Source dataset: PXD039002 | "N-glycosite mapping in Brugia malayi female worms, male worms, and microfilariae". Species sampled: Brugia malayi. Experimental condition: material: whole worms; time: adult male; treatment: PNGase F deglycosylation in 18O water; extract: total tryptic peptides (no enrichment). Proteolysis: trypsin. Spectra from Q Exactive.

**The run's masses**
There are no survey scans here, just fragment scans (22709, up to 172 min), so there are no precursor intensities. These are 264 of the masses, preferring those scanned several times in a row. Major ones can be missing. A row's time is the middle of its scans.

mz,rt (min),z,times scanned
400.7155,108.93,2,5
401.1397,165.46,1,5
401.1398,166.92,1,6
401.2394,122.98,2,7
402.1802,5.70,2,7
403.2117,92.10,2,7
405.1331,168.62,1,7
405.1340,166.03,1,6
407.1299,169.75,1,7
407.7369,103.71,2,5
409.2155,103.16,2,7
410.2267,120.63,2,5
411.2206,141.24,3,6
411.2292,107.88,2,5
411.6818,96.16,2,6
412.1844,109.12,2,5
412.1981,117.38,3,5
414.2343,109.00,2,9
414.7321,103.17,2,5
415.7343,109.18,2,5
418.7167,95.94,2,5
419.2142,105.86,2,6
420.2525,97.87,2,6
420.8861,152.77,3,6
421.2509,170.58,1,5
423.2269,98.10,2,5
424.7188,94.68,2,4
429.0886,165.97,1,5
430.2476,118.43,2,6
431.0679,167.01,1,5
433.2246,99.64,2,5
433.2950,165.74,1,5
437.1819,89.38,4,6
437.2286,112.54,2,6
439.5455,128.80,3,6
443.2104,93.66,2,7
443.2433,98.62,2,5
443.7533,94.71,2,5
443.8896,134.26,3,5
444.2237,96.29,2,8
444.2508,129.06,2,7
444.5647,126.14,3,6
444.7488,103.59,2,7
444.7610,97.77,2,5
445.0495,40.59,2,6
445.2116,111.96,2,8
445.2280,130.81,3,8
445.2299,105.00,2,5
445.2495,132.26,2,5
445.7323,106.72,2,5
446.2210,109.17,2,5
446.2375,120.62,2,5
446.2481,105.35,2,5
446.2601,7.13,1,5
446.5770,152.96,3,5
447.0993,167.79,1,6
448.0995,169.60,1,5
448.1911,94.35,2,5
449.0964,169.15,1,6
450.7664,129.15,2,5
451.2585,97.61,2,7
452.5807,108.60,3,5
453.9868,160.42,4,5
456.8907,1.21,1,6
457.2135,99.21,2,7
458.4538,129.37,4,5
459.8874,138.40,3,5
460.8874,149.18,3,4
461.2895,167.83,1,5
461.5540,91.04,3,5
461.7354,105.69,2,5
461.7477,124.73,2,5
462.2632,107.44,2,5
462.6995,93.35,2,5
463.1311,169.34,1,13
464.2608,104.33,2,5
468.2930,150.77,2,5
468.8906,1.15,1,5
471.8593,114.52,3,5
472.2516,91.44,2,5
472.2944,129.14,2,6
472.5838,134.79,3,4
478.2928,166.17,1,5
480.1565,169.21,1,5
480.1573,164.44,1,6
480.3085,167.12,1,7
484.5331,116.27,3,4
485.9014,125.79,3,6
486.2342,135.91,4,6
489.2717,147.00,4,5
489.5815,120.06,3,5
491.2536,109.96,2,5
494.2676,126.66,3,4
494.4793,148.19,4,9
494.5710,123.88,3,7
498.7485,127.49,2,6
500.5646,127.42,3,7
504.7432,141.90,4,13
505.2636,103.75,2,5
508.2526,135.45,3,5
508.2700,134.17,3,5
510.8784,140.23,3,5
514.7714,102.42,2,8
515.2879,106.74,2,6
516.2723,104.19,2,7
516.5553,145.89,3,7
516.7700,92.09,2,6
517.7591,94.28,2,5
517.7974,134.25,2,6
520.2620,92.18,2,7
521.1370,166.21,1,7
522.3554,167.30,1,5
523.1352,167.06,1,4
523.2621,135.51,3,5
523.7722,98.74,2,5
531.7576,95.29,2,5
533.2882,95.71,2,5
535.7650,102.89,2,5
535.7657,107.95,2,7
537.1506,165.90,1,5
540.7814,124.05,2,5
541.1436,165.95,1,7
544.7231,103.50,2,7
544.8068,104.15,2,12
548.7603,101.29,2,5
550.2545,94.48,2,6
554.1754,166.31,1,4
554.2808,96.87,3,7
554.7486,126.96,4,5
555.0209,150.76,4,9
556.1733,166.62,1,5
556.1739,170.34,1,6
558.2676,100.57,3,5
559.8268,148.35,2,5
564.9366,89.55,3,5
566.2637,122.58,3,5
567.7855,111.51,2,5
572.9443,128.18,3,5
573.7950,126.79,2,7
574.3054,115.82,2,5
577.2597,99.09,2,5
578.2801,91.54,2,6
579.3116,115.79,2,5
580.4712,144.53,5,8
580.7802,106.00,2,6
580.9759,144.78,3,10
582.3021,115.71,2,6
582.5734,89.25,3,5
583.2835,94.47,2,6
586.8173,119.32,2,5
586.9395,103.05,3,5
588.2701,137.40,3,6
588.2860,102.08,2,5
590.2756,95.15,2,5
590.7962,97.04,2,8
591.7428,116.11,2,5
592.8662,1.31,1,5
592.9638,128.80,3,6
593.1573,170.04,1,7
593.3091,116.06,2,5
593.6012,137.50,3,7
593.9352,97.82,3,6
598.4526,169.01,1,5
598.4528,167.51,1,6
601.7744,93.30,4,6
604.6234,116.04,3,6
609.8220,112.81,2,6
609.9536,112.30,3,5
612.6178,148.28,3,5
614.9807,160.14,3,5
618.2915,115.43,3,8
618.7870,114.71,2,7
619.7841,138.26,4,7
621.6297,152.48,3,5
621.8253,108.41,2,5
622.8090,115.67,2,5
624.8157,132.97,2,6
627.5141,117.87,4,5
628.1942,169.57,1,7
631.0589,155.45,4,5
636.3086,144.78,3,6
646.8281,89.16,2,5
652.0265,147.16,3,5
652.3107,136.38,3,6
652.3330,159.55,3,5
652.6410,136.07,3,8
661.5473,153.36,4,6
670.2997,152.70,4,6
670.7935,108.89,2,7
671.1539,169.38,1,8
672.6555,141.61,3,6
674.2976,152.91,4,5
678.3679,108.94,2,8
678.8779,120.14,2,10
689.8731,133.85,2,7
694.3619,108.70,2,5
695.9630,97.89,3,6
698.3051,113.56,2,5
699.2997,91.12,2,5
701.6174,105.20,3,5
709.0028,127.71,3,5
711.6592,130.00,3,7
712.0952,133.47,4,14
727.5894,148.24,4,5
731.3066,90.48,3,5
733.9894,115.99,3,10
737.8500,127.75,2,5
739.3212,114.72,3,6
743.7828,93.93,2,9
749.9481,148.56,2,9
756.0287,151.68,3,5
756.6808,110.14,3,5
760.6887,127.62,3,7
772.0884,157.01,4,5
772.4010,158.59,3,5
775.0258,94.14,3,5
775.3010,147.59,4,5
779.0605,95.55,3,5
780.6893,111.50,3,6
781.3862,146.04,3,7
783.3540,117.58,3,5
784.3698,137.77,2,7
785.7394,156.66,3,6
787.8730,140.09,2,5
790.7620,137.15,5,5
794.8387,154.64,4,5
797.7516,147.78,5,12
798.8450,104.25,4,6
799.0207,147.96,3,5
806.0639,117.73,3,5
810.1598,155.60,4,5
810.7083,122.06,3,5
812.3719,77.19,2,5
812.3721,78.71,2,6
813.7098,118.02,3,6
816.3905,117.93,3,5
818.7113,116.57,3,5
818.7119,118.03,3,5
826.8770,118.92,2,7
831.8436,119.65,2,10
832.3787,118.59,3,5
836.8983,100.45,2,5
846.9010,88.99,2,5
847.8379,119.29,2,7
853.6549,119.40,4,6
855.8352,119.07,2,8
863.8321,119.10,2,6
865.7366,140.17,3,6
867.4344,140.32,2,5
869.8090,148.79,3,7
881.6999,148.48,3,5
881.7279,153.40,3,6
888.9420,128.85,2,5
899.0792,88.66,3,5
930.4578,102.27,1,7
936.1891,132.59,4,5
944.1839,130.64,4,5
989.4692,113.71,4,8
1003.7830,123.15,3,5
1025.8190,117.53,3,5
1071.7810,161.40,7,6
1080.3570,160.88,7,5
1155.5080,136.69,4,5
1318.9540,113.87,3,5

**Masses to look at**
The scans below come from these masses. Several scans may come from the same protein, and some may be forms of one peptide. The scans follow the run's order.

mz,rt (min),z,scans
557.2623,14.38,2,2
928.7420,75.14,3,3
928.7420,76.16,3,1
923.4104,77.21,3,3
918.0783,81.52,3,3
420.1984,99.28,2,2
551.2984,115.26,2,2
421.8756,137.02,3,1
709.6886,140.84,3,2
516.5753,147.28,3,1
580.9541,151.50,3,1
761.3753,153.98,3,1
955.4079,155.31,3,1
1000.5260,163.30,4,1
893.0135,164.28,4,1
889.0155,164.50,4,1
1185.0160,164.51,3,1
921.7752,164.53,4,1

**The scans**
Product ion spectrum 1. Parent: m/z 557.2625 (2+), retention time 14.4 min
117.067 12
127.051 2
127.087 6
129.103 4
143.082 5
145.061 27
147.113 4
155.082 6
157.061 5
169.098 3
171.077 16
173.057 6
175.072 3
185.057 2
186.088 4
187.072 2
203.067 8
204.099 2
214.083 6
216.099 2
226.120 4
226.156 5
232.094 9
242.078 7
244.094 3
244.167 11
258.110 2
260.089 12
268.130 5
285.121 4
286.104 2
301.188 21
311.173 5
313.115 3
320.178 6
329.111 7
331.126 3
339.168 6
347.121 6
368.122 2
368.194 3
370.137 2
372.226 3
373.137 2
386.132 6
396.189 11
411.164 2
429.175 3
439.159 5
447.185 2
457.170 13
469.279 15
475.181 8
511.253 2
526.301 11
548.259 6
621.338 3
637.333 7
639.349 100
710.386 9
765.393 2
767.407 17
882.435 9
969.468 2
Assignments: 639.349 is y7; 145.061 is b2; 301.188 is y3; 767.407 is y9; 171.077 is internal-P[+15.9949]G; 469.279 is y5; 457.170 is b6-H2O; 117.067 is a2; 260.089 is internal-GSD; 244.167 is y2; 526.301 is y6; 396.189 is internal-P[+15.9949]GPAG; 882.435 is y10; 710.386 is y8; 232.094 is b3; 475.181 is b6; 203.067 is internal-SD; 242.078 is internal-GSD-H2O; 329.111 is b4-H2O; 320.178 is y7++; 347.121 is b4; 339.168 is internal-AP[+15.9949]GP; 155.082 is internal-GP; 548.259 is parent-H2O++; 173.057 is internal-DG; 127.087 is internal-GP-CO; 386.132 is b5-H2O; 214.083 is b3-H2O; 268.130 is internal-P[+15.9949]GP; 143.082 is internal-P[+15.9949]G-CO; 226.156 is y2-H2O; 226.120 is internal-GPA; 129.103 is y1-H2O; 147.113 is y1; 372.226 is y4; 175.072 is internal-SD-CO; 331.126 is internal-SDGA; 169.098 is internal-PA; 244.094 is internal-DGA; 969.468 is y11; 204.099 is a3; 127.051 is b2-H2O; 447.185 is a6; 185.057 is internal-SD-H2O
Rank 1: SGSDGAP[+15.9949]GPAGPK
Posterior probability: 90%

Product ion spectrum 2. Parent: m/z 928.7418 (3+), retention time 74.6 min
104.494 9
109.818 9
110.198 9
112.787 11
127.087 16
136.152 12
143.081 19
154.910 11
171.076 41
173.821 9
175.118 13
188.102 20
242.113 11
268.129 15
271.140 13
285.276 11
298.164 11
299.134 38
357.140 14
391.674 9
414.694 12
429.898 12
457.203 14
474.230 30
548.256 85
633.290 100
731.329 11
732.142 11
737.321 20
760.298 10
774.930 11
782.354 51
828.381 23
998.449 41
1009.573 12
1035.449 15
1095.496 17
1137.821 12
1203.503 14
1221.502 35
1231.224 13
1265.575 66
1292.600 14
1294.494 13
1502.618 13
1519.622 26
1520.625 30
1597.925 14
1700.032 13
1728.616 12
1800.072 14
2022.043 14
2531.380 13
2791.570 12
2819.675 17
Assignments: 633.290 is y13++; 548.256 is y11++; 1265.575 is y13; 782.354 is y16++; 171.076 is internal-P[+15.9949]G; 998.449 is y10; 299.134 is internal-GQP[+15.9949]; 1221.502 is b14; 474.230 is y4; 1520.625 is b17 isotope; 1519.622 is b17; 828.381 is y8; 737.321 is b8; 143.081 is internal-P[+15.9949]G-CO; 1095.496 is y11; 127.087 is a2; 268.129 is internal-P[+15.9949]GP; 357.140 is internal-P[+15.9949]GAD; 457.203 is y4-NH3; 1203.503 is b14-H2O; 1502.618 is b17-NH3; 175.118 is y1; 414.694 is y8++; 242.113 is internal-QP[+15.9949]; 731.329 is y7
Rank 1: GPQGPDGQP[+15.9949]GADGAP[+15.9949]GQP[+15.9949]GPP[+15.9949]GPP[+15.9949]GSP[+15.9949]GER
Posterior probability: 35%

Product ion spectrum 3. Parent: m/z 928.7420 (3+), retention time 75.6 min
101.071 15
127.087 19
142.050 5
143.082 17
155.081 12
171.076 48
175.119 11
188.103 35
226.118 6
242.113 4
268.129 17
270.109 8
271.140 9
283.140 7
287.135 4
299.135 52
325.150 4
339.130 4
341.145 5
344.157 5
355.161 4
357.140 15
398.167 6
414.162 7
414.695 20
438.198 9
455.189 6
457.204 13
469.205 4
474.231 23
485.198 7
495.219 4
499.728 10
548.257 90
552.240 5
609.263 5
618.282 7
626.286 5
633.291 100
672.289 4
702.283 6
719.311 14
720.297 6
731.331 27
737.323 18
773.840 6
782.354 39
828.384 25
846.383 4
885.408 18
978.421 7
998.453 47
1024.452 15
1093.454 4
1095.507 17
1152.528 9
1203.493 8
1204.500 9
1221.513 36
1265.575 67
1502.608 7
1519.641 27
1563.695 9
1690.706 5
Assignments: 633.291 is y13++; 548.257 is y11++; 1265.575 is y13; 299.135 is internal-GQP[+15.9949]; 171.076 is internal-P[+15.9949]G; 998.453 is y10; 782.354 is y16++; 1221.513 is b14; 731.331 is y7; 1519.641 is b17; 828.384 is y8; 474.231 is y4; 414.695 is y8++; 127.087 is a2; 737.323 is b8; 885.408 is y9; 1095.507 is y11; 143.082 is internal-P[+15.9949]G-CO; 268.129 is internal-P[+15.9949]GP; 101.071 is immonium Q; 357.140 is internal-P[+15.9949]GAD; 1024.452 is y22++; 719.311 is b8-H2O; 457.204 is y4-NH3; 155.081 is b2; 175.119 is y1; 499.728 is y10++; 1152.528 is y12; 1563.695 is y16; 1204.500 is b14-H2O isotope; 438.198 is internal-P[+15.9949]GPP[+15.9949]G; 1203.493 is b14-H2O; 270.109 is internal-GPD; 414.162 is internal-DGQP[+15.9949]; 283.140 is b3; 978.421 is b11; 1502.608 is b17-NH3; 485.198 is internal-P[+15.9949]GADGA; 618.282 is y6; 398.167 is internal-QGPD; 773.840 is y16-NH3++; 720.297 is b8-NH3; 226.118 is internal-PQ; 609.263 is b7; 344.157 is y3-NH3; 552.240 is b6; 846.383 is y18++; 355.161 is internal-PP[+15.9949]GS; 242.113 is internal-QP[+15.9949]; 287.135 is y2-NH3; 1093.454 is b12; 325.150 is internal-GPP[+15.9949]G; 469.205 is internal-P[+15.9949]GQP[+15.9949]G; 495.219 is internal-PQGPD
Rank 1: GPQGPDGQP[+15.9949]GADGAP[+15.9949]GQP[+15.9949]GPP[+15.9949]GPP[+15.9949]GSP[+15.9949]GER
Posterior probability: 70%

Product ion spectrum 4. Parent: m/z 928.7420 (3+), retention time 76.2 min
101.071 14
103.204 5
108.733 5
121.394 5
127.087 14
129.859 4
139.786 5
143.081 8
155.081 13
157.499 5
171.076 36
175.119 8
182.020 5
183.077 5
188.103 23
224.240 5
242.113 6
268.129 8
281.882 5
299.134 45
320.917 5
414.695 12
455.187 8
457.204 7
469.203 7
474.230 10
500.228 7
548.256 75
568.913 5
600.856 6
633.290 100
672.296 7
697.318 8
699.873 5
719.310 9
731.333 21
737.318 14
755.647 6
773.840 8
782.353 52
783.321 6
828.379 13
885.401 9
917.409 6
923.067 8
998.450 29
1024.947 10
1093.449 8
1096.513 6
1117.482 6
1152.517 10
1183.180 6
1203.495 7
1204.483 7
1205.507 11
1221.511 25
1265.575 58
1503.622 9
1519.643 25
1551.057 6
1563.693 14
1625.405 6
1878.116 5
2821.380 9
Assignments: 633.290 is y13++; 548.256 is y11++; 1265.575 is y13; 782.353 is y16++; 299.134 is internal-GQP[+15.9949]; 171.076 is internal-P[+15.9949]G; 998.450 is y10; 1221.511 is b14; 1519.643 is b17; 731.333 is y7; 1563.693 is y16; 127.087 is a2; 737.318 is b8; 101.071 is immonium Q; 155.081 is b2; 828.379 is y8; 414.695 is y8++; 1152.517 is y12; 474.230 is y4; 719.310 is b8-H2O; 885.401 is y9; 773.840 is y16-NH3++; 268.129 is internal-P[+15.9949]GP; 923.067 is parent-NH3+++; 1093.449 is b12; 143.081 is internal-P[+15.9949]G-CO; 697.318 is y14++; 175.119 is y1; 1204.483 is b14-NH3; 1203.495 is b14-H2O; 457.204 is y4-NH3; 469.203 is internal-P[+15.9949]GQP[+15.9949]G; 242.113 is internal-QP[+15.9949]
Rank 1: GPQGPDGQP[+15.9949]GADGAP[+15.9949]GQP[+15.9949]GPP[+15.9949]GPP[+15.9949]GSP[+15.9949]GER
Posterior probability: 40%

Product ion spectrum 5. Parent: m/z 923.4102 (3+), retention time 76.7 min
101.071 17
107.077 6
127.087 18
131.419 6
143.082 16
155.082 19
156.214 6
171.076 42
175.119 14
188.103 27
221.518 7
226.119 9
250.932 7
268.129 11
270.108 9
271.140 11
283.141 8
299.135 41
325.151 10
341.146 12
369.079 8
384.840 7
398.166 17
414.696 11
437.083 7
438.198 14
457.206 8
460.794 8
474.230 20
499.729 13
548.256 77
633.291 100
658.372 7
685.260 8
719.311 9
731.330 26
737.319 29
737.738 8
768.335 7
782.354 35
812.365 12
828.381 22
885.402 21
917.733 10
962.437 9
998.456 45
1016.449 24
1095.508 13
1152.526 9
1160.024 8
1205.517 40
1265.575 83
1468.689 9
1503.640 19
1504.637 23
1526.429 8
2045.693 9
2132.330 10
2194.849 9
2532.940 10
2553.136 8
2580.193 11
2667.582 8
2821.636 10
Assignments: 633.291 is y13++; 1265.575 is y13; 548.256 is y11++; 998.456 is y10; 171.076 is internal-P[+15.9949]G; 299.135 is internal-P[+15.9949]GQ; 1205.517 is b14; 782.354 is y16++; 737.319 is b8; 731.330 is y7; 1016.449 is y22++; 1504.637 is b17 isotope; 828.381 is y8; 885.402 is y9; 474.230 is y4; 1503.640 is b17; 155.082 is b2; 127.087 is a2; 101.071 is immonium Q; 398.166 is internal-QGPD; 143.082 is internal-P[+15.9949]G-CO; 175.119 is y1; 438.198 is internal-P[+15.9949]GPP[+15.9949]G; 499.729 is y10++; 1095.508 is y11; 341.146 is internal-PGAD; 268.129 is internal-P[+15.9949]GP; 414.696 is y8++; 917.733 is parent-NH3+++; 325.151 is internal-GPP[+15.9949]G; 1152.526 is y12; 719.311 is b8-H2O; 962.437 is b11; 226.119 is internal-PQ; 270.108 is internal-GPD; 283.141 is b3; 457.206 is y4-NH3
Rank 1: GPQGPDGQPGADGAP[+15.9949]GQP[+15.9949]GPP[+15.9949]GPP[+15.9949]GSP[+15.9949]GER
Posterior probability: 40%

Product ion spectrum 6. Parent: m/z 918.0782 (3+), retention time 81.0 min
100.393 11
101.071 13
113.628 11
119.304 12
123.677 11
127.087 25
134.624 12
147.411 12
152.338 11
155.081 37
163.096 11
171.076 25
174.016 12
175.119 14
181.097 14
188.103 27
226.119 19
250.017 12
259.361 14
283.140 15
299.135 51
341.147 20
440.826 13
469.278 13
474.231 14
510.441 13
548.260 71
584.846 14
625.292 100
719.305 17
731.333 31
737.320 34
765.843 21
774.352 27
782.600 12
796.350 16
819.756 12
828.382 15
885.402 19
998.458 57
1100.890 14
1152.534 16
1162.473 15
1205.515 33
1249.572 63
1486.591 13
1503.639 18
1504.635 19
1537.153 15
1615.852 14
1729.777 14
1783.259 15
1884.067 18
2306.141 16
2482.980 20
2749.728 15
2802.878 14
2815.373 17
Assignments: 625.292 is y13++; 548.260 is y11++; 1249.572 is y13; 998.458 is y10; 299.135 is internal-P[+15.9949]GQ; 155.081 is b2; 737.320 is b8; 1205.515 is b14; 731.333 is y7; 774.352 is y16++; 171.076 is internal-P[+15.9949]G; 127.087 is a2; 765.843 is y16-NH3++; 341.147 is internal-PGAD; 1504.635 is b17 isotope; 885.402 is y9; 226.119 is internal-PQ; 1503.639 is b17; 719.305 is b8-H2O; 1152.534 is y12; 828.382 is y8; 283.140 is b3; 474.231 is y4; 181.097 is y3++; 175.119 is y1; 1486.591 is b17-NH3; 101.071 is immonium Q
Rank 1: GPQGPDGQPGADGAP[+15.9949]GQPGPP[+15.9949]GPP[+15.9949]GSP[+15.9949]GER
Posterior probability: 40%

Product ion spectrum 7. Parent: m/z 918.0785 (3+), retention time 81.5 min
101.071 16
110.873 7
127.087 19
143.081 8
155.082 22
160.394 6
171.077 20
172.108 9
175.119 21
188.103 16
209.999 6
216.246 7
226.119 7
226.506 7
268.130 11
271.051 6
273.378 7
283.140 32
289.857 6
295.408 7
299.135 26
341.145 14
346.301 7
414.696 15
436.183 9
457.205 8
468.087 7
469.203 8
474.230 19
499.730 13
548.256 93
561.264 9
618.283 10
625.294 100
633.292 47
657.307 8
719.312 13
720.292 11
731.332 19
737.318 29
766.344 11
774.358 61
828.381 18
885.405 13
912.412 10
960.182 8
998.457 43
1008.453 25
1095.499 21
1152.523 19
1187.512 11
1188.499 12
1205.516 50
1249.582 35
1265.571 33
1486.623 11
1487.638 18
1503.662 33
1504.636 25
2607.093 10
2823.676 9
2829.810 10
Assignments: 625.294 is y13++; 548.256 is y11++; 774.358 is y16++; 1205.516 is b14; 998.457 is y10; 1249.582 is y13; 283.140 is b3; 737.318 is b8; 299.135 is internal-P[+15.9949]GQ; 1008.453 is y22++; 155.082 is b2; 1095.499 is y11; 175.119 is y1; 171.077 is internal-P[+15.9949]G; 731.332 is y7; 127.087 is a2; 1152.523 is y12; 474.230 is y4; 1487.638 is b17-NH3 isotope; 828.381 is y8; 101.071 is immonium Q; 414.696 is y8++; 341.145 is internal-PGAD; 719.312 is b8-H2O; 885.405 is y9; 499.730 is y10++; 1188.499 is b14-NH3; 1486.623 is b17-NH3; 268.130 is internal-GPP[+15.9949]; 720.292 is b8-NH3; 1187.512 is b14-H2O; 912.412 is parent-NH3+++; 618.283 is y6; 561.264 is y5; 457.205 is y4-NH3; 143.081 is internal-P[+15.9949]G-CO; 469.203 is internal-PGADGA; 226.119 is internal-PQ
Rank 1: GPQGPDGQPGADGAP[+15.9949]GQPGPP[+15.9949]GPP[+15.9949]GSP[+15.9949]GER
Posterior probability: 50%
Competing matches: GPQGPDGQPGADGAPGQP[+15.9949]GPP[+15.9949]GPP[+15.9949]GSP[+15.9949]GER (confidence 25%)
These differ only in where the modification sits.

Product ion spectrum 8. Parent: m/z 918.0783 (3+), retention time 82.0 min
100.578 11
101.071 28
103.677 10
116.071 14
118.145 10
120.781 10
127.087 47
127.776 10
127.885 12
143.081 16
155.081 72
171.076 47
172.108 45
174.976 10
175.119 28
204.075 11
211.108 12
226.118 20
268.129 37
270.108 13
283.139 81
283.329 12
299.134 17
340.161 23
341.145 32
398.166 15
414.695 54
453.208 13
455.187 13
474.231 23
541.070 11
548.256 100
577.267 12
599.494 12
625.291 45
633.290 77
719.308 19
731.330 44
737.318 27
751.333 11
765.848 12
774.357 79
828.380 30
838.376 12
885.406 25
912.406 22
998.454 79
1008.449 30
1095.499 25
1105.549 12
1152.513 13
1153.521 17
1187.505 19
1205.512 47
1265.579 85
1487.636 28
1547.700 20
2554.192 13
Assignments: 548.256 is y11++; 1265.579 is y13; 283.139 is b3; 998.454 is y10; 774.357 is y16++; 633.290 is y13++; 155.081 is b2; 414.695 is y8++; 171.076 is internal-P[+15.9949]G; 1205.512 is b14; 127.087 is a2; 731.330 is y7; 268.129 is internal-P[+15.9949]GP; 341.145 is internal-PGAD; 828.380 is y8; 1008.449 is y22++; 101.071 is immonium Q; 1487.636 is b17; 175.119 is y1; 737.318 is b8; 885.406 is y9; 1095.499 is y11; 340.161 is b4; 474.231 is y4; 912.406 is parent-NH3+++; 1547.700 is y16; 226.118 is internal-PQ; 1187.505 is b14-H2O; 719.308 is b8-H2O; 299.134 is internal-GQP[+15.9949]; 1153.521 is y12 isotope; 143.081 is internal-P[+15.9949]G-CO; 398.166 is internal-QGPD; 453.208 is internal-PGQP[+15.9949]G; 1152.513 is y12; 270.108 is internal-GPD; 838.376 is y18++; 765.848 is y16-NH3++; 211.108 is internal-PP[+15.9949]
Rank 1: GPQGPDGQPGADGAPGQP[+15.9949]GPP[+15.9949]GPP[+15.9949]GSP[+15.9949]GER
Posterior probability: 75%

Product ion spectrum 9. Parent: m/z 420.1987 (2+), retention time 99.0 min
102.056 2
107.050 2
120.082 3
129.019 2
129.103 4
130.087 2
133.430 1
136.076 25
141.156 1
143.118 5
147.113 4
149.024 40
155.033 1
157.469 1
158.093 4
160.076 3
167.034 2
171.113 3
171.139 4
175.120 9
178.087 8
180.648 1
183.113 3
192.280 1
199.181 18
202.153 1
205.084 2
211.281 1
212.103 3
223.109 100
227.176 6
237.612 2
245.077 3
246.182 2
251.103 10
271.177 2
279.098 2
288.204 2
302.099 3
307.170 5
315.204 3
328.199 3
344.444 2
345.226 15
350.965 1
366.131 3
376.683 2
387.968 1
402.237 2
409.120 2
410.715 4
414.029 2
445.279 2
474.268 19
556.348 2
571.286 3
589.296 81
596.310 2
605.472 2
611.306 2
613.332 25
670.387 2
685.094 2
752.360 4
Assignments: 223.109 is a2; 589.296 is y5; 136.076 is immonium Y; 474.268 is y4; 345.226 is y3; 251.103 is b2; 175.120 is y1; 143.118 is internal-GI-CO; 752.360 is y6; 158.093 is y1-NH3; 366.131 is b3; 302.099 is internal-DEG; 571.286 is y5-H2O; 245.077 is internal-DE; 171.113 is internal-GI; 328.199 is y3-NH3; 288.204 is y2; 279.098 is internal-YD; 102.056 is immonium E; 271.177 is y2-NH3; 376.683 is y6++
Rank 1: SYDEGIR
Posterior probability: 99%

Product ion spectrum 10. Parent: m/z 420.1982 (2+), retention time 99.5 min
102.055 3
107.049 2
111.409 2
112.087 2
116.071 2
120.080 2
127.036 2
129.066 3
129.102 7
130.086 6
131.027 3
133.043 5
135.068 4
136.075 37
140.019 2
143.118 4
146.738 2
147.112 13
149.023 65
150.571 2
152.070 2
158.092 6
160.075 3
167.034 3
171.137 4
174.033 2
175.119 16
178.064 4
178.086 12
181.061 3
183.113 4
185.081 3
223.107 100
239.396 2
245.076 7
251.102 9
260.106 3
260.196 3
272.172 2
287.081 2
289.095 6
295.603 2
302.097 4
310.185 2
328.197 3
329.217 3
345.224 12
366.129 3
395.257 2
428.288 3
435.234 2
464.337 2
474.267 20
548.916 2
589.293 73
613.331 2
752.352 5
Same precursor as scan 9. The peaks in common include that scan's b2, b3, y1, y3, y4, y5 and y6.
Assignments: 223.107 is a2; 589.293 is y5; 136.075 is immonium Y; 474.267 is y4; 175.119 is y1; 345.224 is y3; 251.102 is b2; 245.076 is internal-DE; 158.092 is y1-NH3; 752.352 is y6; 302.097 is internal-DEG; 102.055 is immonium E; 366.129 is b3; 328.197 is y3-NH3; 112.087 is immonium R-NH3
Rank 1: SYDEGIR
Posterior probability: 98%

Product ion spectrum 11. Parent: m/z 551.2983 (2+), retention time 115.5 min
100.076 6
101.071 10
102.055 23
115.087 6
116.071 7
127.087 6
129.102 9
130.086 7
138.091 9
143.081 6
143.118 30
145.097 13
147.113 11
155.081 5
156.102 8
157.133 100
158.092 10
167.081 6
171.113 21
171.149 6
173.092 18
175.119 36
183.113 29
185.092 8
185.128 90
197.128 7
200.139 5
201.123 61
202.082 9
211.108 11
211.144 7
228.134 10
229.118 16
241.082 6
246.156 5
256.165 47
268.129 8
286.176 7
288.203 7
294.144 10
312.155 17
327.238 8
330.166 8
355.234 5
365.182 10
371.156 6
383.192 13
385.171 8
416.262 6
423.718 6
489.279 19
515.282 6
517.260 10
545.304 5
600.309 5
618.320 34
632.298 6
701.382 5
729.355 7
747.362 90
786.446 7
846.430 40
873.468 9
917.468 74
Assignments: 157.133 is a2; 185.128 is b2; 747.362 is y6; 917.468 is y8; 201.123 is internal-VE-CO; 256.165 is b3; 846.430 is y7; 175.119 is y1; 618.320 is y5; 143.118 is internal-AV-CO; 102.055 is immonium E; 171.113 is internal-AV; 489.279 is y4; 229.118 is internal-VE; 211.108 is internal-VE-H2O; 158.092 is y1-NH3; 365.182 is y6-H2O++; 228.134 is internal-NL; 202.082 is internal-SN; 327.238 is a4; 729.355 is y6-H2O; 288.203 is y2; 423.718 is y7++; 355.234 is b4; 600.309 is y5-H2O; 200.139 is internal-NL-CO
Rank 1: ALAVEESNLR
Posterior probability: 99%

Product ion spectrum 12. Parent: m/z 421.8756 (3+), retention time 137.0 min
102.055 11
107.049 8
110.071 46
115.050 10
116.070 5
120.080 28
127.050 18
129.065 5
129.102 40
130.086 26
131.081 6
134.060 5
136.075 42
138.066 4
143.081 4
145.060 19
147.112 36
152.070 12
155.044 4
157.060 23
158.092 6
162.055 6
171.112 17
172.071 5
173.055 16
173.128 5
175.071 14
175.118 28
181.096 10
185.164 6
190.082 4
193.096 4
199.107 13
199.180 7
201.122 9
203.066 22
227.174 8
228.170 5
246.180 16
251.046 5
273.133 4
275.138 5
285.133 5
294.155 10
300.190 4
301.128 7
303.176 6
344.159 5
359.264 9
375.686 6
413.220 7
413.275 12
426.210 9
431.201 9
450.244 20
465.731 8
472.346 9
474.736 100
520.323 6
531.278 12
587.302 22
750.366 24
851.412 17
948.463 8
Assignments: 474.736 is y7++; 110.071 is immonium H; 136.075 is immonium Y; 120.080 is immonium F; 175.118 is y1; 750.366 is y5; 203.066 is b2; 587.302 is y4; 450.244 is y3; 171.112 is internal-PT-CO; 851.412 is y6; 175.071 is a2; 199.107 is internal-PT; 531.278 is y8++; 181.096 is internal-PT-H2O; 294.155 is y4++; 426.210 is y6++; 465.731 is y7-H2O++; 948.463 is y7; 301.128 is internal-YH; 303.176 is y2; 158.092 is y1-NH3; 375.686 is y5++; 285.133 is internal-HF; 273.133 is internal-YH-CO
Rank 1: SDIPTYHFQR
Posterior probability: 99%

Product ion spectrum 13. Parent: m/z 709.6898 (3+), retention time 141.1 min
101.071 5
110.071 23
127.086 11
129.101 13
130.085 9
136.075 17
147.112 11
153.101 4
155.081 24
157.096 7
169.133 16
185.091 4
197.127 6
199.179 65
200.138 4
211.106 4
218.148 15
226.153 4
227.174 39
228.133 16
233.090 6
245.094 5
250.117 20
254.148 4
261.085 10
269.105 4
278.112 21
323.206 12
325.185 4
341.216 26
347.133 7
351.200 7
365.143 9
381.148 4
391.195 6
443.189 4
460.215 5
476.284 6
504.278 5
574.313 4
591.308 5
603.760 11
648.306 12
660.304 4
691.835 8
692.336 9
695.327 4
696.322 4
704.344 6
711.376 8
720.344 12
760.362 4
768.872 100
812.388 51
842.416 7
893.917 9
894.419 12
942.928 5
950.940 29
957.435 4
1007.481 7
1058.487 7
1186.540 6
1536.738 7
Assignments: 768.872 is y14++; 199.179 is a2; 812.388 is y15++; 227.174 is b2; 950.940 is y17++; 341.216 is b3; 155.081 is internal-PG; 110.071 is immonium H; 278.112 is internal-NY; 250.117 is internal-NY-CO; 136.075 is immonium Y; 169.133 is internal-PV-CO; 228.133 is internal-LN; 218.148 is y2; 129.101 is y1-H2O; 323.206 is b3-H2O; 720.344 is y13++; 894.419 is y16++ isotope; 147.112 is y1; 127.086 is internal-PG-CO; 893.917 is y16++; 692.336 is y12++ isotope; 365.143 is internal-NYS; 130.085 is y1-NH3; 691.835 is y12++; 711.376 is y6; 347.133 is internal-NYS-H2O; 1058.487 is y9; 1007.481 is y18++; 157.096 is internal-SP-CO; 842.416 is y7; 1536.738 is y14; 351.200 is internal-PGPV; 1186.540 is y10; 391.195 is internal-LNY; 197.127 is internal-PV; 476.284 is a4; 591.308 is b5; 101.071 is immonium Q; 504.278 is b4; 185.091 is internal-SP; 200.138 is y2-H2O; 254.148 is internal-GPV; 574.313 is y5; 269.105 is internal-MH; 325.185 is internal-PVQ; 957.435 is y8; 381.148 is internal-HNE; 760.362 is y14-NH3++
Rank 1: ILNYSPGPVQTDMHNEIAK
Posterior probability: 99%

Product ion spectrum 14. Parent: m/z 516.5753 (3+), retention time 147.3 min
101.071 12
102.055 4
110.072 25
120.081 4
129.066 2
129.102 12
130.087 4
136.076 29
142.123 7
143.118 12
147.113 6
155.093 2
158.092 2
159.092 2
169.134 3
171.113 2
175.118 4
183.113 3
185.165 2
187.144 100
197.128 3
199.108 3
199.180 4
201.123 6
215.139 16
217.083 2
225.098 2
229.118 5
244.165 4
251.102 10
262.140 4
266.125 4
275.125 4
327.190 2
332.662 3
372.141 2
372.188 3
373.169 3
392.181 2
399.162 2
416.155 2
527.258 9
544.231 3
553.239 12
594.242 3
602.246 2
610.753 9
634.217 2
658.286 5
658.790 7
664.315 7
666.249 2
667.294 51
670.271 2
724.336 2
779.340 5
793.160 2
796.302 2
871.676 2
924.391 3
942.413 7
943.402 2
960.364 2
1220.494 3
Assignments: 187.144 is a2; 667.294 is y10++; 136.076 is immonium Y; 110.072 is immonium H; 215.139 is b2; 101.071 is immonium Q; 553.239 is y8++; 129.102 is y1-H2O; 610.753 is y9++; 527.258 is y4; 664.315 is y5; 658.790 is y10-H2O++ isotope; 942.413 is y7; 147.113 is y1; 201.123 is internal-ID-CO; 658.286 is y10-H2O++; 779.340 is y6; 229.118 is internal-ID; 266.125 is internal-HQ; 275.125 is internal-HH; 130.087 is y1-NH3; 262.140 is y2; 332.662 is y5++; 373.169 is y3-NH3; 1220.494 is y9; 197.128 is b2-H2O; 544.231 is y8-H2O++; 924.391 is y7-H2O; 372.188 is y3-H2O; 416.155 is internal-YDH; 392.181 is internal-IDY
Rank 1: TIIDYYDHHQDK
Posterior probability: 99%

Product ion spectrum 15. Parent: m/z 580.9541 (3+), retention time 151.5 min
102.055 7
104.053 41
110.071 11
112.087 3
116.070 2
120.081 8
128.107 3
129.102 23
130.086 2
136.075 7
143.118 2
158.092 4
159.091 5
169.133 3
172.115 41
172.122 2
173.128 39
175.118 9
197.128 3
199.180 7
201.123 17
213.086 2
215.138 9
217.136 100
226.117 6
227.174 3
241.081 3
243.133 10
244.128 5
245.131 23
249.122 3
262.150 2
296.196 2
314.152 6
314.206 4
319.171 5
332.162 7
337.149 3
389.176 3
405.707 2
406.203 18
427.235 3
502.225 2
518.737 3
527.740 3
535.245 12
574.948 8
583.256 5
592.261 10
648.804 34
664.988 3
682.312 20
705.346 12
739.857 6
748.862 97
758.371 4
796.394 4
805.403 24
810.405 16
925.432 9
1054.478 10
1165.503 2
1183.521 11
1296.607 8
Assignments: 217.136 is a2; 748.862 is y13++; 104.053 is immonium M; 173.128 is internal-LS-CO; 648.804 is y11++; 805.403 is y14++; 245.131 is b2; 682.312 is y6; 406.203 is y4; 201.123 is internal-LS; 810.405 is y7; 705.346 is y12++; 535.245 is y5; 1183.521 is y10; 592.261 is y10++; 1054.478 is y9; 243.133 is internal-LE; 925.432 is y8; 175.118 is y1; 215.138 is internal-LE-CO; 120.081 is immonium F; 1296.607 is y11; 574.948 is parent-H2O+++; 332.162 is b3; 102.055 is immonium E; 199.180 is internal-IL-CO; 314.152 is b3-H2O; 739.857 is y13-H2O++; 319.171 is y3; 244.128 is internal-DK; 583.256 is y10-H2O++; 314.206 is internal-LSI; 158.092 is y1-NH3; 796.394 is y14-H2O++; 427.235 is b4-H2O; 227.174 is internal-IL; 527.740 is y9++; 518.737 is y9-H2O++; 112.087 is immonium R-NH3; 389.176 is y4-NH3; 296.196 is internal-LSI-H2O; 1165.503 is y10-H2O; 262.150 is y2; 405.707 is y7++
Rank 1: MLSILEEDKFESGSR
Posterior probability: 99%

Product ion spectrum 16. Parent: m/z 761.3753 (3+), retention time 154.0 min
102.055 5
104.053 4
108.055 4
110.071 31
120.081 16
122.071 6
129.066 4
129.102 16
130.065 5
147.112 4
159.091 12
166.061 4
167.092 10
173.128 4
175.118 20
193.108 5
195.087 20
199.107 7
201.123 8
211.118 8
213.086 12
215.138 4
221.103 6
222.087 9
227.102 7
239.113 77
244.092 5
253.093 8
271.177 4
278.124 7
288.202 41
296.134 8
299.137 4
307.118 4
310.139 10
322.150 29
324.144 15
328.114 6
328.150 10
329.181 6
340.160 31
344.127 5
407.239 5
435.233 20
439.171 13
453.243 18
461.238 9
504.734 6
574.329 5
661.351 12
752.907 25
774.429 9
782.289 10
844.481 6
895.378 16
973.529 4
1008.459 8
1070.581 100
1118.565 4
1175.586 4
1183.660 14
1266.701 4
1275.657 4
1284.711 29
Assignments: 110.071 is immonium H; 129.102 is y1-H2O; 895.378 is b7; 324.144 is b2; 439.171 is b3; 159.091 is immonium W; 661.351 is y6; 782.289 is b6; 774.429 is y7; 461.238 is y4; 201.123 is y2-NH3; 1008.459 is b8; 328.114 is internal-DPD; 329.181 is y3-NH3; 504.734 is b8++; 344.127 is internal-PDM; 102.055 is immonium E; 1175.586 is y11; 147.112 is y1; 1118.565 is y10; 104.053 is immonium M
Rank 1: WHDPDMIIVGNTELTVDQAK
Posterior probability: 99%

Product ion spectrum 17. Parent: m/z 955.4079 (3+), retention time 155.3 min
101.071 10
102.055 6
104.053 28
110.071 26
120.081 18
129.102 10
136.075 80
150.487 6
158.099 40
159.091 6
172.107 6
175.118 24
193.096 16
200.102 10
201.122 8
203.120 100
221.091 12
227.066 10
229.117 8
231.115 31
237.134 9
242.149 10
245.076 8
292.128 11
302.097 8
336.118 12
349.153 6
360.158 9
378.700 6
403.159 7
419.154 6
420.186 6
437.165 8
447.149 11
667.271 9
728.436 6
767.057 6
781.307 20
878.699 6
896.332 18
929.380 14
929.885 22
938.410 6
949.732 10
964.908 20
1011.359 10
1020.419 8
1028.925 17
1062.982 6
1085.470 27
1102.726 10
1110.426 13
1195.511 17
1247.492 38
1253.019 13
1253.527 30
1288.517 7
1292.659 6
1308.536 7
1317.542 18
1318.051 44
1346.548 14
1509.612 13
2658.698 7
Assignments: 203.120 is a2; 136.075 is immonium Y; 1318.051 is y21++ isotope; 1247.492 is y9; 231.115 is b2; 1253.527 is y20++ isotope; 104.053 is immonium M; 1085.470 is y17++; 110.071 is immonium H; 175.118 is y1; 929.885 is y14++ isotope; 781.307 is y5; 964.908 is y15++; 1317.542 is y21++; 896.332 is y6; 1028.925 is y16++; 1195.511 is y19++; 193.096 is internal-GY-CO; 1346.548 is y10; 929.380 is y14++; 1110.426 is y8; 1509.612 is y11; 1253.019 is y20++; 221.091 is internal-GY; 336.118 is internal-DGY; 292.128 is internal-YQ; 242.149 is internal-LQ; 200.102 is internal-QA; 101.071 is immonium Q; 1011.359 is y7; 949.732 is parent-NH3+++; 227.066 is internal-ED-H2O; 360.158 is b3; 237.134 is internal-VH; 1020.419 is y16-NH3++; 245.076 is internal-ED; 201.122 is internal-VE-CO; 229.117 is internal-VE; 302.097 is internal-EDG; 1308.536 is y21-H2O++; 102.055 is immonium E; 172.107 is internal-QA-CO; 420.186 is internal-QAGY; 878.699 is y21+++; 159.091 is immonium W
Rank 1: MVEDGYLQAGYQYVHVDDC[+57.0215]WMER
Posterior probability: 99%

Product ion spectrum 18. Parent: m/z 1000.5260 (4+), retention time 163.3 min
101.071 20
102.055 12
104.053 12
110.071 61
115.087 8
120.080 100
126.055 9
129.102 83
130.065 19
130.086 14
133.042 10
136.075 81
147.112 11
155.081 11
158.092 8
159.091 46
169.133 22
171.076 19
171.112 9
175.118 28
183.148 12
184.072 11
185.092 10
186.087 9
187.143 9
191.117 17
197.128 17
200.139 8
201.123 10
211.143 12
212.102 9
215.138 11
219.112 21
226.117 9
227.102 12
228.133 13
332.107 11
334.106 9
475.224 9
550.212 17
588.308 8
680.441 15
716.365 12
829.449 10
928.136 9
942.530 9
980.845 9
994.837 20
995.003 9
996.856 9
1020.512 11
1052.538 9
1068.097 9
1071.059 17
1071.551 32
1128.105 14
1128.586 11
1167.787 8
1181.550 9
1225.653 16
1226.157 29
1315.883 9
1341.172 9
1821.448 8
Assignments: no ion series assigned
Rank 1: unassigned

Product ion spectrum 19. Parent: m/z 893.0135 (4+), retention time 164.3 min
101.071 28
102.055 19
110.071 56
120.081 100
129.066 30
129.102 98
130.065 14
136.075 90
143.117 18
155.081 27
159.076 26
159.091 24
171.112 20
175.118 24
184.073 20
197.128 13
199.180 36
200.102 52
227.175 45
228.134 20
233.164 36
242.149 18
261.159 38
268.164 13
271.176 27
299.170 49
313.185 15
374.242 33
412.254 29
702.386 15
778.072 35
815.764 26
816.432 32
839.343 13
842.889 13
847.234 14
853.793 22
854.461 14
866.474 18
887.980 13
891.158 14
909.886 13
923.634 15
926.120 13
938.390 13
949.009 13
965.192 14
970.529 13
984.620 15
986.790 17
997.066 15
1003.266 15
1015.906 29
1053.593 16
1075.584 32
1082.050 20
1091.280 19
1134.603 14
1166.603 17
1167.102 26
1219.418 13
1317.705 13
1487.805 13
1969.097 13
Assignments: 120.081 is immonium F; 136.075 is immonium Y; 110.071 is immonium H; 200.102 is b3; 299.170 is b4; 778.072 is y21+++; 374.242 is internal-ILF; 1075.584 is y9; 129.066 is b2; 412.254 is b5; 101.071 is a2; 271.176 is a4; 1167.102 is y21++ isotope; 815.764 is y22+++; 175.118 is y1; 228.134 is internal-GLG; 102.055 is immonium E; 242.149 is internal-AAV; 1166.603 is y21++; 702.386 is y6; 891.158 is y24+++; 1134.603 is y21-CH4SO++; 1487.805 is y13; 1317.705 is y11
Rank 1: GAAVILFLLILIGLGVAYHM[+15.9949]GILEPYIKEAQAR
Posterior probability: 90%

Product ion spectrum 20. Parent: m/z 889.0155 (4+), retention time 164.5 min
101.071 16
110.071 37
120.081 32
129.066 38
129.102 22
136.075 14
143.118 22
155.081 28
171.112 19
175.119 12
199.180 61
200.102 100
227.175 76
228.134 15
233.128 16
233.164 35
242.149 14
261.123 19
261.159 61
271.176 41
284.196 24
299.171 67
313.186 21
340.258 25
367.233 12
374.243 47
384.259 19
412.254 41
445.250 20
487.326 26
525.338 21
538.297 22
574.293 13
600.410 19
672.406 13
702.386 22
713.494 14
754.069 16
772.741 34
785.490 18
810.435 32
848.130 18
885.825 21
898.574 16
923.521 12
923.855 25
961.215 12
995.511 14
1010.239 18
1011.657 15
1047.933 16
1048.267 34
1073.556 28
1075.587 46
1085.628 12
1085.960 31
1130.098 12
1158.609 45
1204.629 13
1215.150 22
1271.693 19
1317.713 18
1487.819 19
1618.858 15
Against scan 19, the neutral mass is about 15.99 Da lighter. The peaks in common include that scan's b3, b4, b5, y1, y6, y9, y11 and y13. Moved by the same mass, divided by the ion's charge: that scan's y21++ to 1158.609, y21+++ to 772.741, y22+++ to 810.435, y24+++ to 885.825.
Assignments: 200.102 is b3; 227.175 is internal-IL; 299.171 is b4; 199.180 is internal-IL-CO; 261.159 is internal-LF; 374.243 is internal-ILF; 1075.587 is y9; 1158.609 is y21++; 271.176 is a4; 412.254 is b5; 129.066 is b2; 110.071 is immonium H; 233.164 is internal-LF-CO; 772.741 is y21+++; 1048.267 is y28+++ isotope; 810.435 is y22+++; 120.081 is immonium F; 1085.960 is y29+++ isotope; 1073.556 is y19++; 487.326 is internal-ILFL; 340.258 is internal-LLI; 923.855 is y25+++ isotope; 284.196 is internal-AVI; 1215.150 is y22++; 143.118 is internal-AV-CO; 538.297 is y9++; 702.386 is y6; 525.338 is b6; 885.825 is y24+++; 445.250 is y4; 171.112 is internal-AV; 1487.819 is y13; 384.259 is a5; 1271.693 is y23++; 261.123 is internal-PY; 1010.239 is y27+++; 848.130 is y23+++; 1317.713 is y11; 785.490 is b8; 101.071 is a2; 233.128 is internal-PY-CO; 898.574 is b9; 1047.933 is y28+++; 1618.858 is y14; 228.134 is internal-GLG; 1011.657 is b10; 242.149 is internal-AAV; 136.075 is immonium Y; 995.511 is y17++; 574.293 is y5; 672.406 is b7; 1204.629 is y10; 923.521 is y25+++; 1130.098 is y20++; 961.215 is y26+++; 175.119 is y1; 1085.628 is y29+++
Rank 1: GAAVILFLLILIGLGVAYHMGILEPYIKEAQAR
Posterior probability: 99%

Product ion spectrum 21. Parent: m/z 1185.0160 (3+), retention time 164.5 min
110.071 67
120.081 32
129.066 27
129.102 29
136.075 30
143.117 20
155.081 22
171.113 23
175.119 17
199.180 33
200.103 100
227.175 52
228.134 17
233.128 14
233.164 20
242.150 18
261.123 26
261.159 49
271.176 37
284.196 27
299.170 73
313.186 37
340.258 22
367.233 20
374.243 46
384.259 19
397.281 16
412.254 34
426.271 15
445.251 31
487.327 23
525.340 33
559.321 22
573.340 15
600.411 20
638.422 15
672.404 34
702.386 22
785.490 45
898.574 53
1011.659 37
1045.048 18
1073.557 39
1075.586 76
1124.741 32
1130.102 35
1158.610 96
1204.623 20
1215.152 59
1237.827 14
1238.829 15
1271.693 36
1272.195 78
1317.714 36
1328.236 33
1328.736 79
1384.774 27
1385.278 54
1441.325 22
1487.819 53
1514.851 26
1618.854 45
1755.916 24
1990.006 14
Same neutral mass as scan 20, in a different charge state and at about the same time. Shared peaks include scan 20's y11, y13, y14, y19++, y20++, y21++, y22++ and y23++.
Assignments: 200.103 is b3; 1158.610 is y21++; 1328.736 is y24++ isotope; 1272.195 is y23++ isotope; 1075.586 is y9; 299.170 is b4; 110.071 is immonium H; 1215.152 is y22++; 1385.278 is y25++ isotope; 1487.819 is y13; 898.574 is b9; 227.175 is internal-IL; 261.159 is internal-LF; 374.243 is internal-ILF; 1618.854 is y14; 785.490 is b8; 1073.557 is y19++; 271.176 is a4; 1011.659 is b10; 1271.693 is y23++; 1317.714 is y11; 1130.102 is y20++; 672.404 is b7; 412.254 is b5; 1328.236 is y24++; 525.340 is b6; 199.180 is internal-IL-CO; 120.081 is immonium F; 1124.741 is b11; 445.251 is y4; 136.075 is immonium Y; 1384.774 is y25++; 284.196 is internal-AVI; 129.066 is b2; 261.123 is internal-PY; 1514.851 is y27++; 1755.916 is y15; 171.113 is internal-AV; 487.327 is internal-ILFL; 340.258 is internal-LLI; 1441.325 is y26++; 702.386 is y6; 143.117 is internal-AV-CO; 1204.623 is y10; 233.164 is internal-LF-CO; 384.259 is a5; 242.150 is internal-AAV; 1045.048 is y18++; 175.119 is y1; 228.134 is internal-GLG; 397.281 is internal-AVIL; 1238.829 is b12 isotope; 1237.827 is b12; 233.128 is internal-PY-CO; 1990.006 is y17
Rank 1: GAAVILFLLILIGLGVAYHMGILEPYIKEAQAR
Posterior probability: 99%

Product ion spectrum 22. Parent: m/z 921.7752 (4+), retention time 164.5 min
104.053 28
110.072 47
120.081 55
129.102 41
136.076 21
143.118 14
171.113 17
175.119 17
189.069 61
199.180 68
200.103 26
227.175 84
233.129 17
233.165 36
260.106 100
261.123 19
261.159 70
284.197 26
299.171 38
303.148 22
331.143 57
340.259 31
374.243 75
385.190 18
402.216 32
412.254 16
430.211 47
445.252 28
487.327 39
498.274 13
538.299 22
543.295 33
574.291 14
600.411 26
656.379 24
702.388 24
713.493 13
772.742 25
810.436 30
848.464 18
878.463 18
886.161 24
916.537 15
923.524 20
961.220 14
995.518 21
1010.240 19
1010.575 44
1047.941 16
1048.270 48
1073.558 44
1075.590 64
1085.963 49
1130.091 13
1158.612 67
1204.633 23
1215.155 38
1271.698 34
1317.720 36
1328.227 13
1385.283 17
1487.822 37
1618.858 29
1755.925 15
Relative to scan 20, the neutral mass is about 131.04 Da heavier. The peaks in common include scan 20's y21+++, y22++, y22+++, y23++, y25+++, y26+++, y27+++ and y28+++. Moved by the same mass: that scan's b2 to 260.106 (b3 here), b3 to 331.143 (b4 here), b4 to 430.211 (b5 here), b5 to 543.295 (b6 here), b6 to 656.379 (b7 here).
Assignments: 260.106 is b3; 227.175 is internal-IL; 374.243 is internal-ILF; 261.159 is internal-LF; 199.180 is internal-IL-CO; 1158.612 is y21++; 1075.590 is y9; 189.069 is b2; 331.143 is b4; 120.081 is immonium F; 1048.270 is y28+++ isotope; 110.072 is immonium H; 430.211 is b5; 1010.575 is y27+++ isotope; 1073.558 is y19++; 487.327 is internal-ILFL; 299.171 is internal-GAAV; 1215.155 is y22++; 1487.822 is y13; 233.165 is internal-LF-CO; 1317.720 is y11; 1271.698 is y23++; 543.295 is b6; 402.216 is y10+++; 340.259 is internal-LLI; 810.436 is y22+++; 1618.858 is y14; 104.053 is immonium M; 445.252 is y4; 284.197 is internal-AVI; 200.103 is internal-AQ; 772.742 is y21+++; 656.379 is b7; 702.388 is y6; 1204.633 is y10; 303.148 is a4; 538.299 is y9++; 136.076 is immonium Y; 995.518 is y17++; 923.524 is y25+++; 261.123 is internal-PY; 1010.240 is y27+++; 878.463 is y15++; 175.119 is y1; 233.129 is internal-PY-CO; 171.113 is internal-AV; 1047.941 is y28+++; 916.537 is b9; 1755.925 is y15; 961.220 is y26+++; 143.118 is internal-AV-CO; 574.291 is y5; 1130.091 is y20++; 1328.227 is y24++
Rank 1: MGAAVILFLLILIGLGVAYHMGILEPYIKEAQAR
Posterior probability: 99%

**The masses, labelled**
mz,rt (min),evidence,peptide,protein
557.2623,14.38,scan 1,SGSDGAP[+15.9949]GPAGPK,Bm3555 (A0A0H5SHN0)
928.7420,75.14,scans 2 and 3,GPQGPDGQP[+15.9949]GADGAP[+15.9949]GQP[+15.9949]GPP[+15.9949]GPP[+15.9949]GSP[+15.9949]GER (uncertain),"Bm3555 (A0A0H5SHN0), if the peptide is right"
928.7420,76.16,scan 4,GPQGPDGQP[+15.9949]GADGAP[+15.9949]GQP[+15.9949]GPP[+15.9949]GPP[+15.9949]GSP[+15.9949]GER (only a guess),"Bm3555 (A0A0H5SHN0), if the peptide is right"
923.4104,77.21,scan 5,GPQGPDGQPGADGAP[+15.9949]GQP[+15.9949]GPP[+15.9949]GPP[+15.9949]GSP[+15.9949]GER (only a guess),"Bm3555 (A0A0H5SHN0), if the peptide is right"
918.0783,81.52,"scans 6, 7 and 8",GPQGPDGQPGADGAPGQP[+15.9949]GPP[+15.9949]GPP[+15.9949]GSP[+15.9949]GER (uncertain),"Bm3555 (A0A0H5SHN0), if the peptide is right"
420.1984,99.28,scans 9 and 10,SYDEGIR,Bm9712 (A0A0J9XSY9)
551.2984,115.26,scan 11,ALAVEESNLR,Bm9712 (A0A0J9XSY9)
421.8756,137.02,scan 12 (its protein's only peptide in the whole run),SDIPTYHFQR,Bma-cpt-2 (rests on one peptide)
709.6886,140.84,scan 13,ILNYSPGPVQTDMHNEIAK,Bm9712 (A0A0J9XSY9)
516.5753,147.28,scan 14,TIIDYYDHHQDK,bma-gana-1
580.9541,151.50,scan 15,MLSILEEDKFESGSR,Bm9712 (A0A0J9XSY9)
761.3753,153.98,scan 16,WHDPDMIIVGNTELTVDQAK,bma-gana-1
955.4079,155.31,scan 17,MVEDGYLQAGYQYVHVDDC[+57.0215]WMER,bma-gana-1
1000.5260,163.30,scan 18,unknown,-
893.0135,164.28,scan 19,GAAVILFLLILIGLGVAYHM[+15.9949]GILEPYIKEAQAR,Uncharacterized protein (A8QDP0)
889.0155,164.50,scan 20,GAAVILFLLILIGLGVAYHMGILEPYIKEAQAR,Uncharacterized protein (A8QDP0)
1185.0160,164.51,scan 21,GAAVILFLLILIGLGVAYHMGILEPYIKEAQAR,Uncharacterized protein (A8QDP0)
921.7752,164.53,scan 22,MGAAVILFLLILIGLGVAYHMGILEPYIKEAQAR,Uncharacterized protein (A8QDP0)

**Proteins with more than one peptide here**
- Scans 9, 10, 11, 13 and 15: 4 peptides of Bm9712 (Bm9712, A0A0J9XSY9). These scans cover residues 186-214, 216-222 and 248-262 of its 268 residues.
- Scans 14, 16 and 17: 3 peptides of Alpha-galactosidase (bma-gana-1, A0A0K0JI77). These scans cover residues 63-85, 228-239 and 249-268 of its 412 residues.
- Scans 19, 20, 21 and 22: 2 peptides of Uncharacterized protein (Bm1_52985, A8QDP0). These scans cover residues 1-34 of its 44 residues.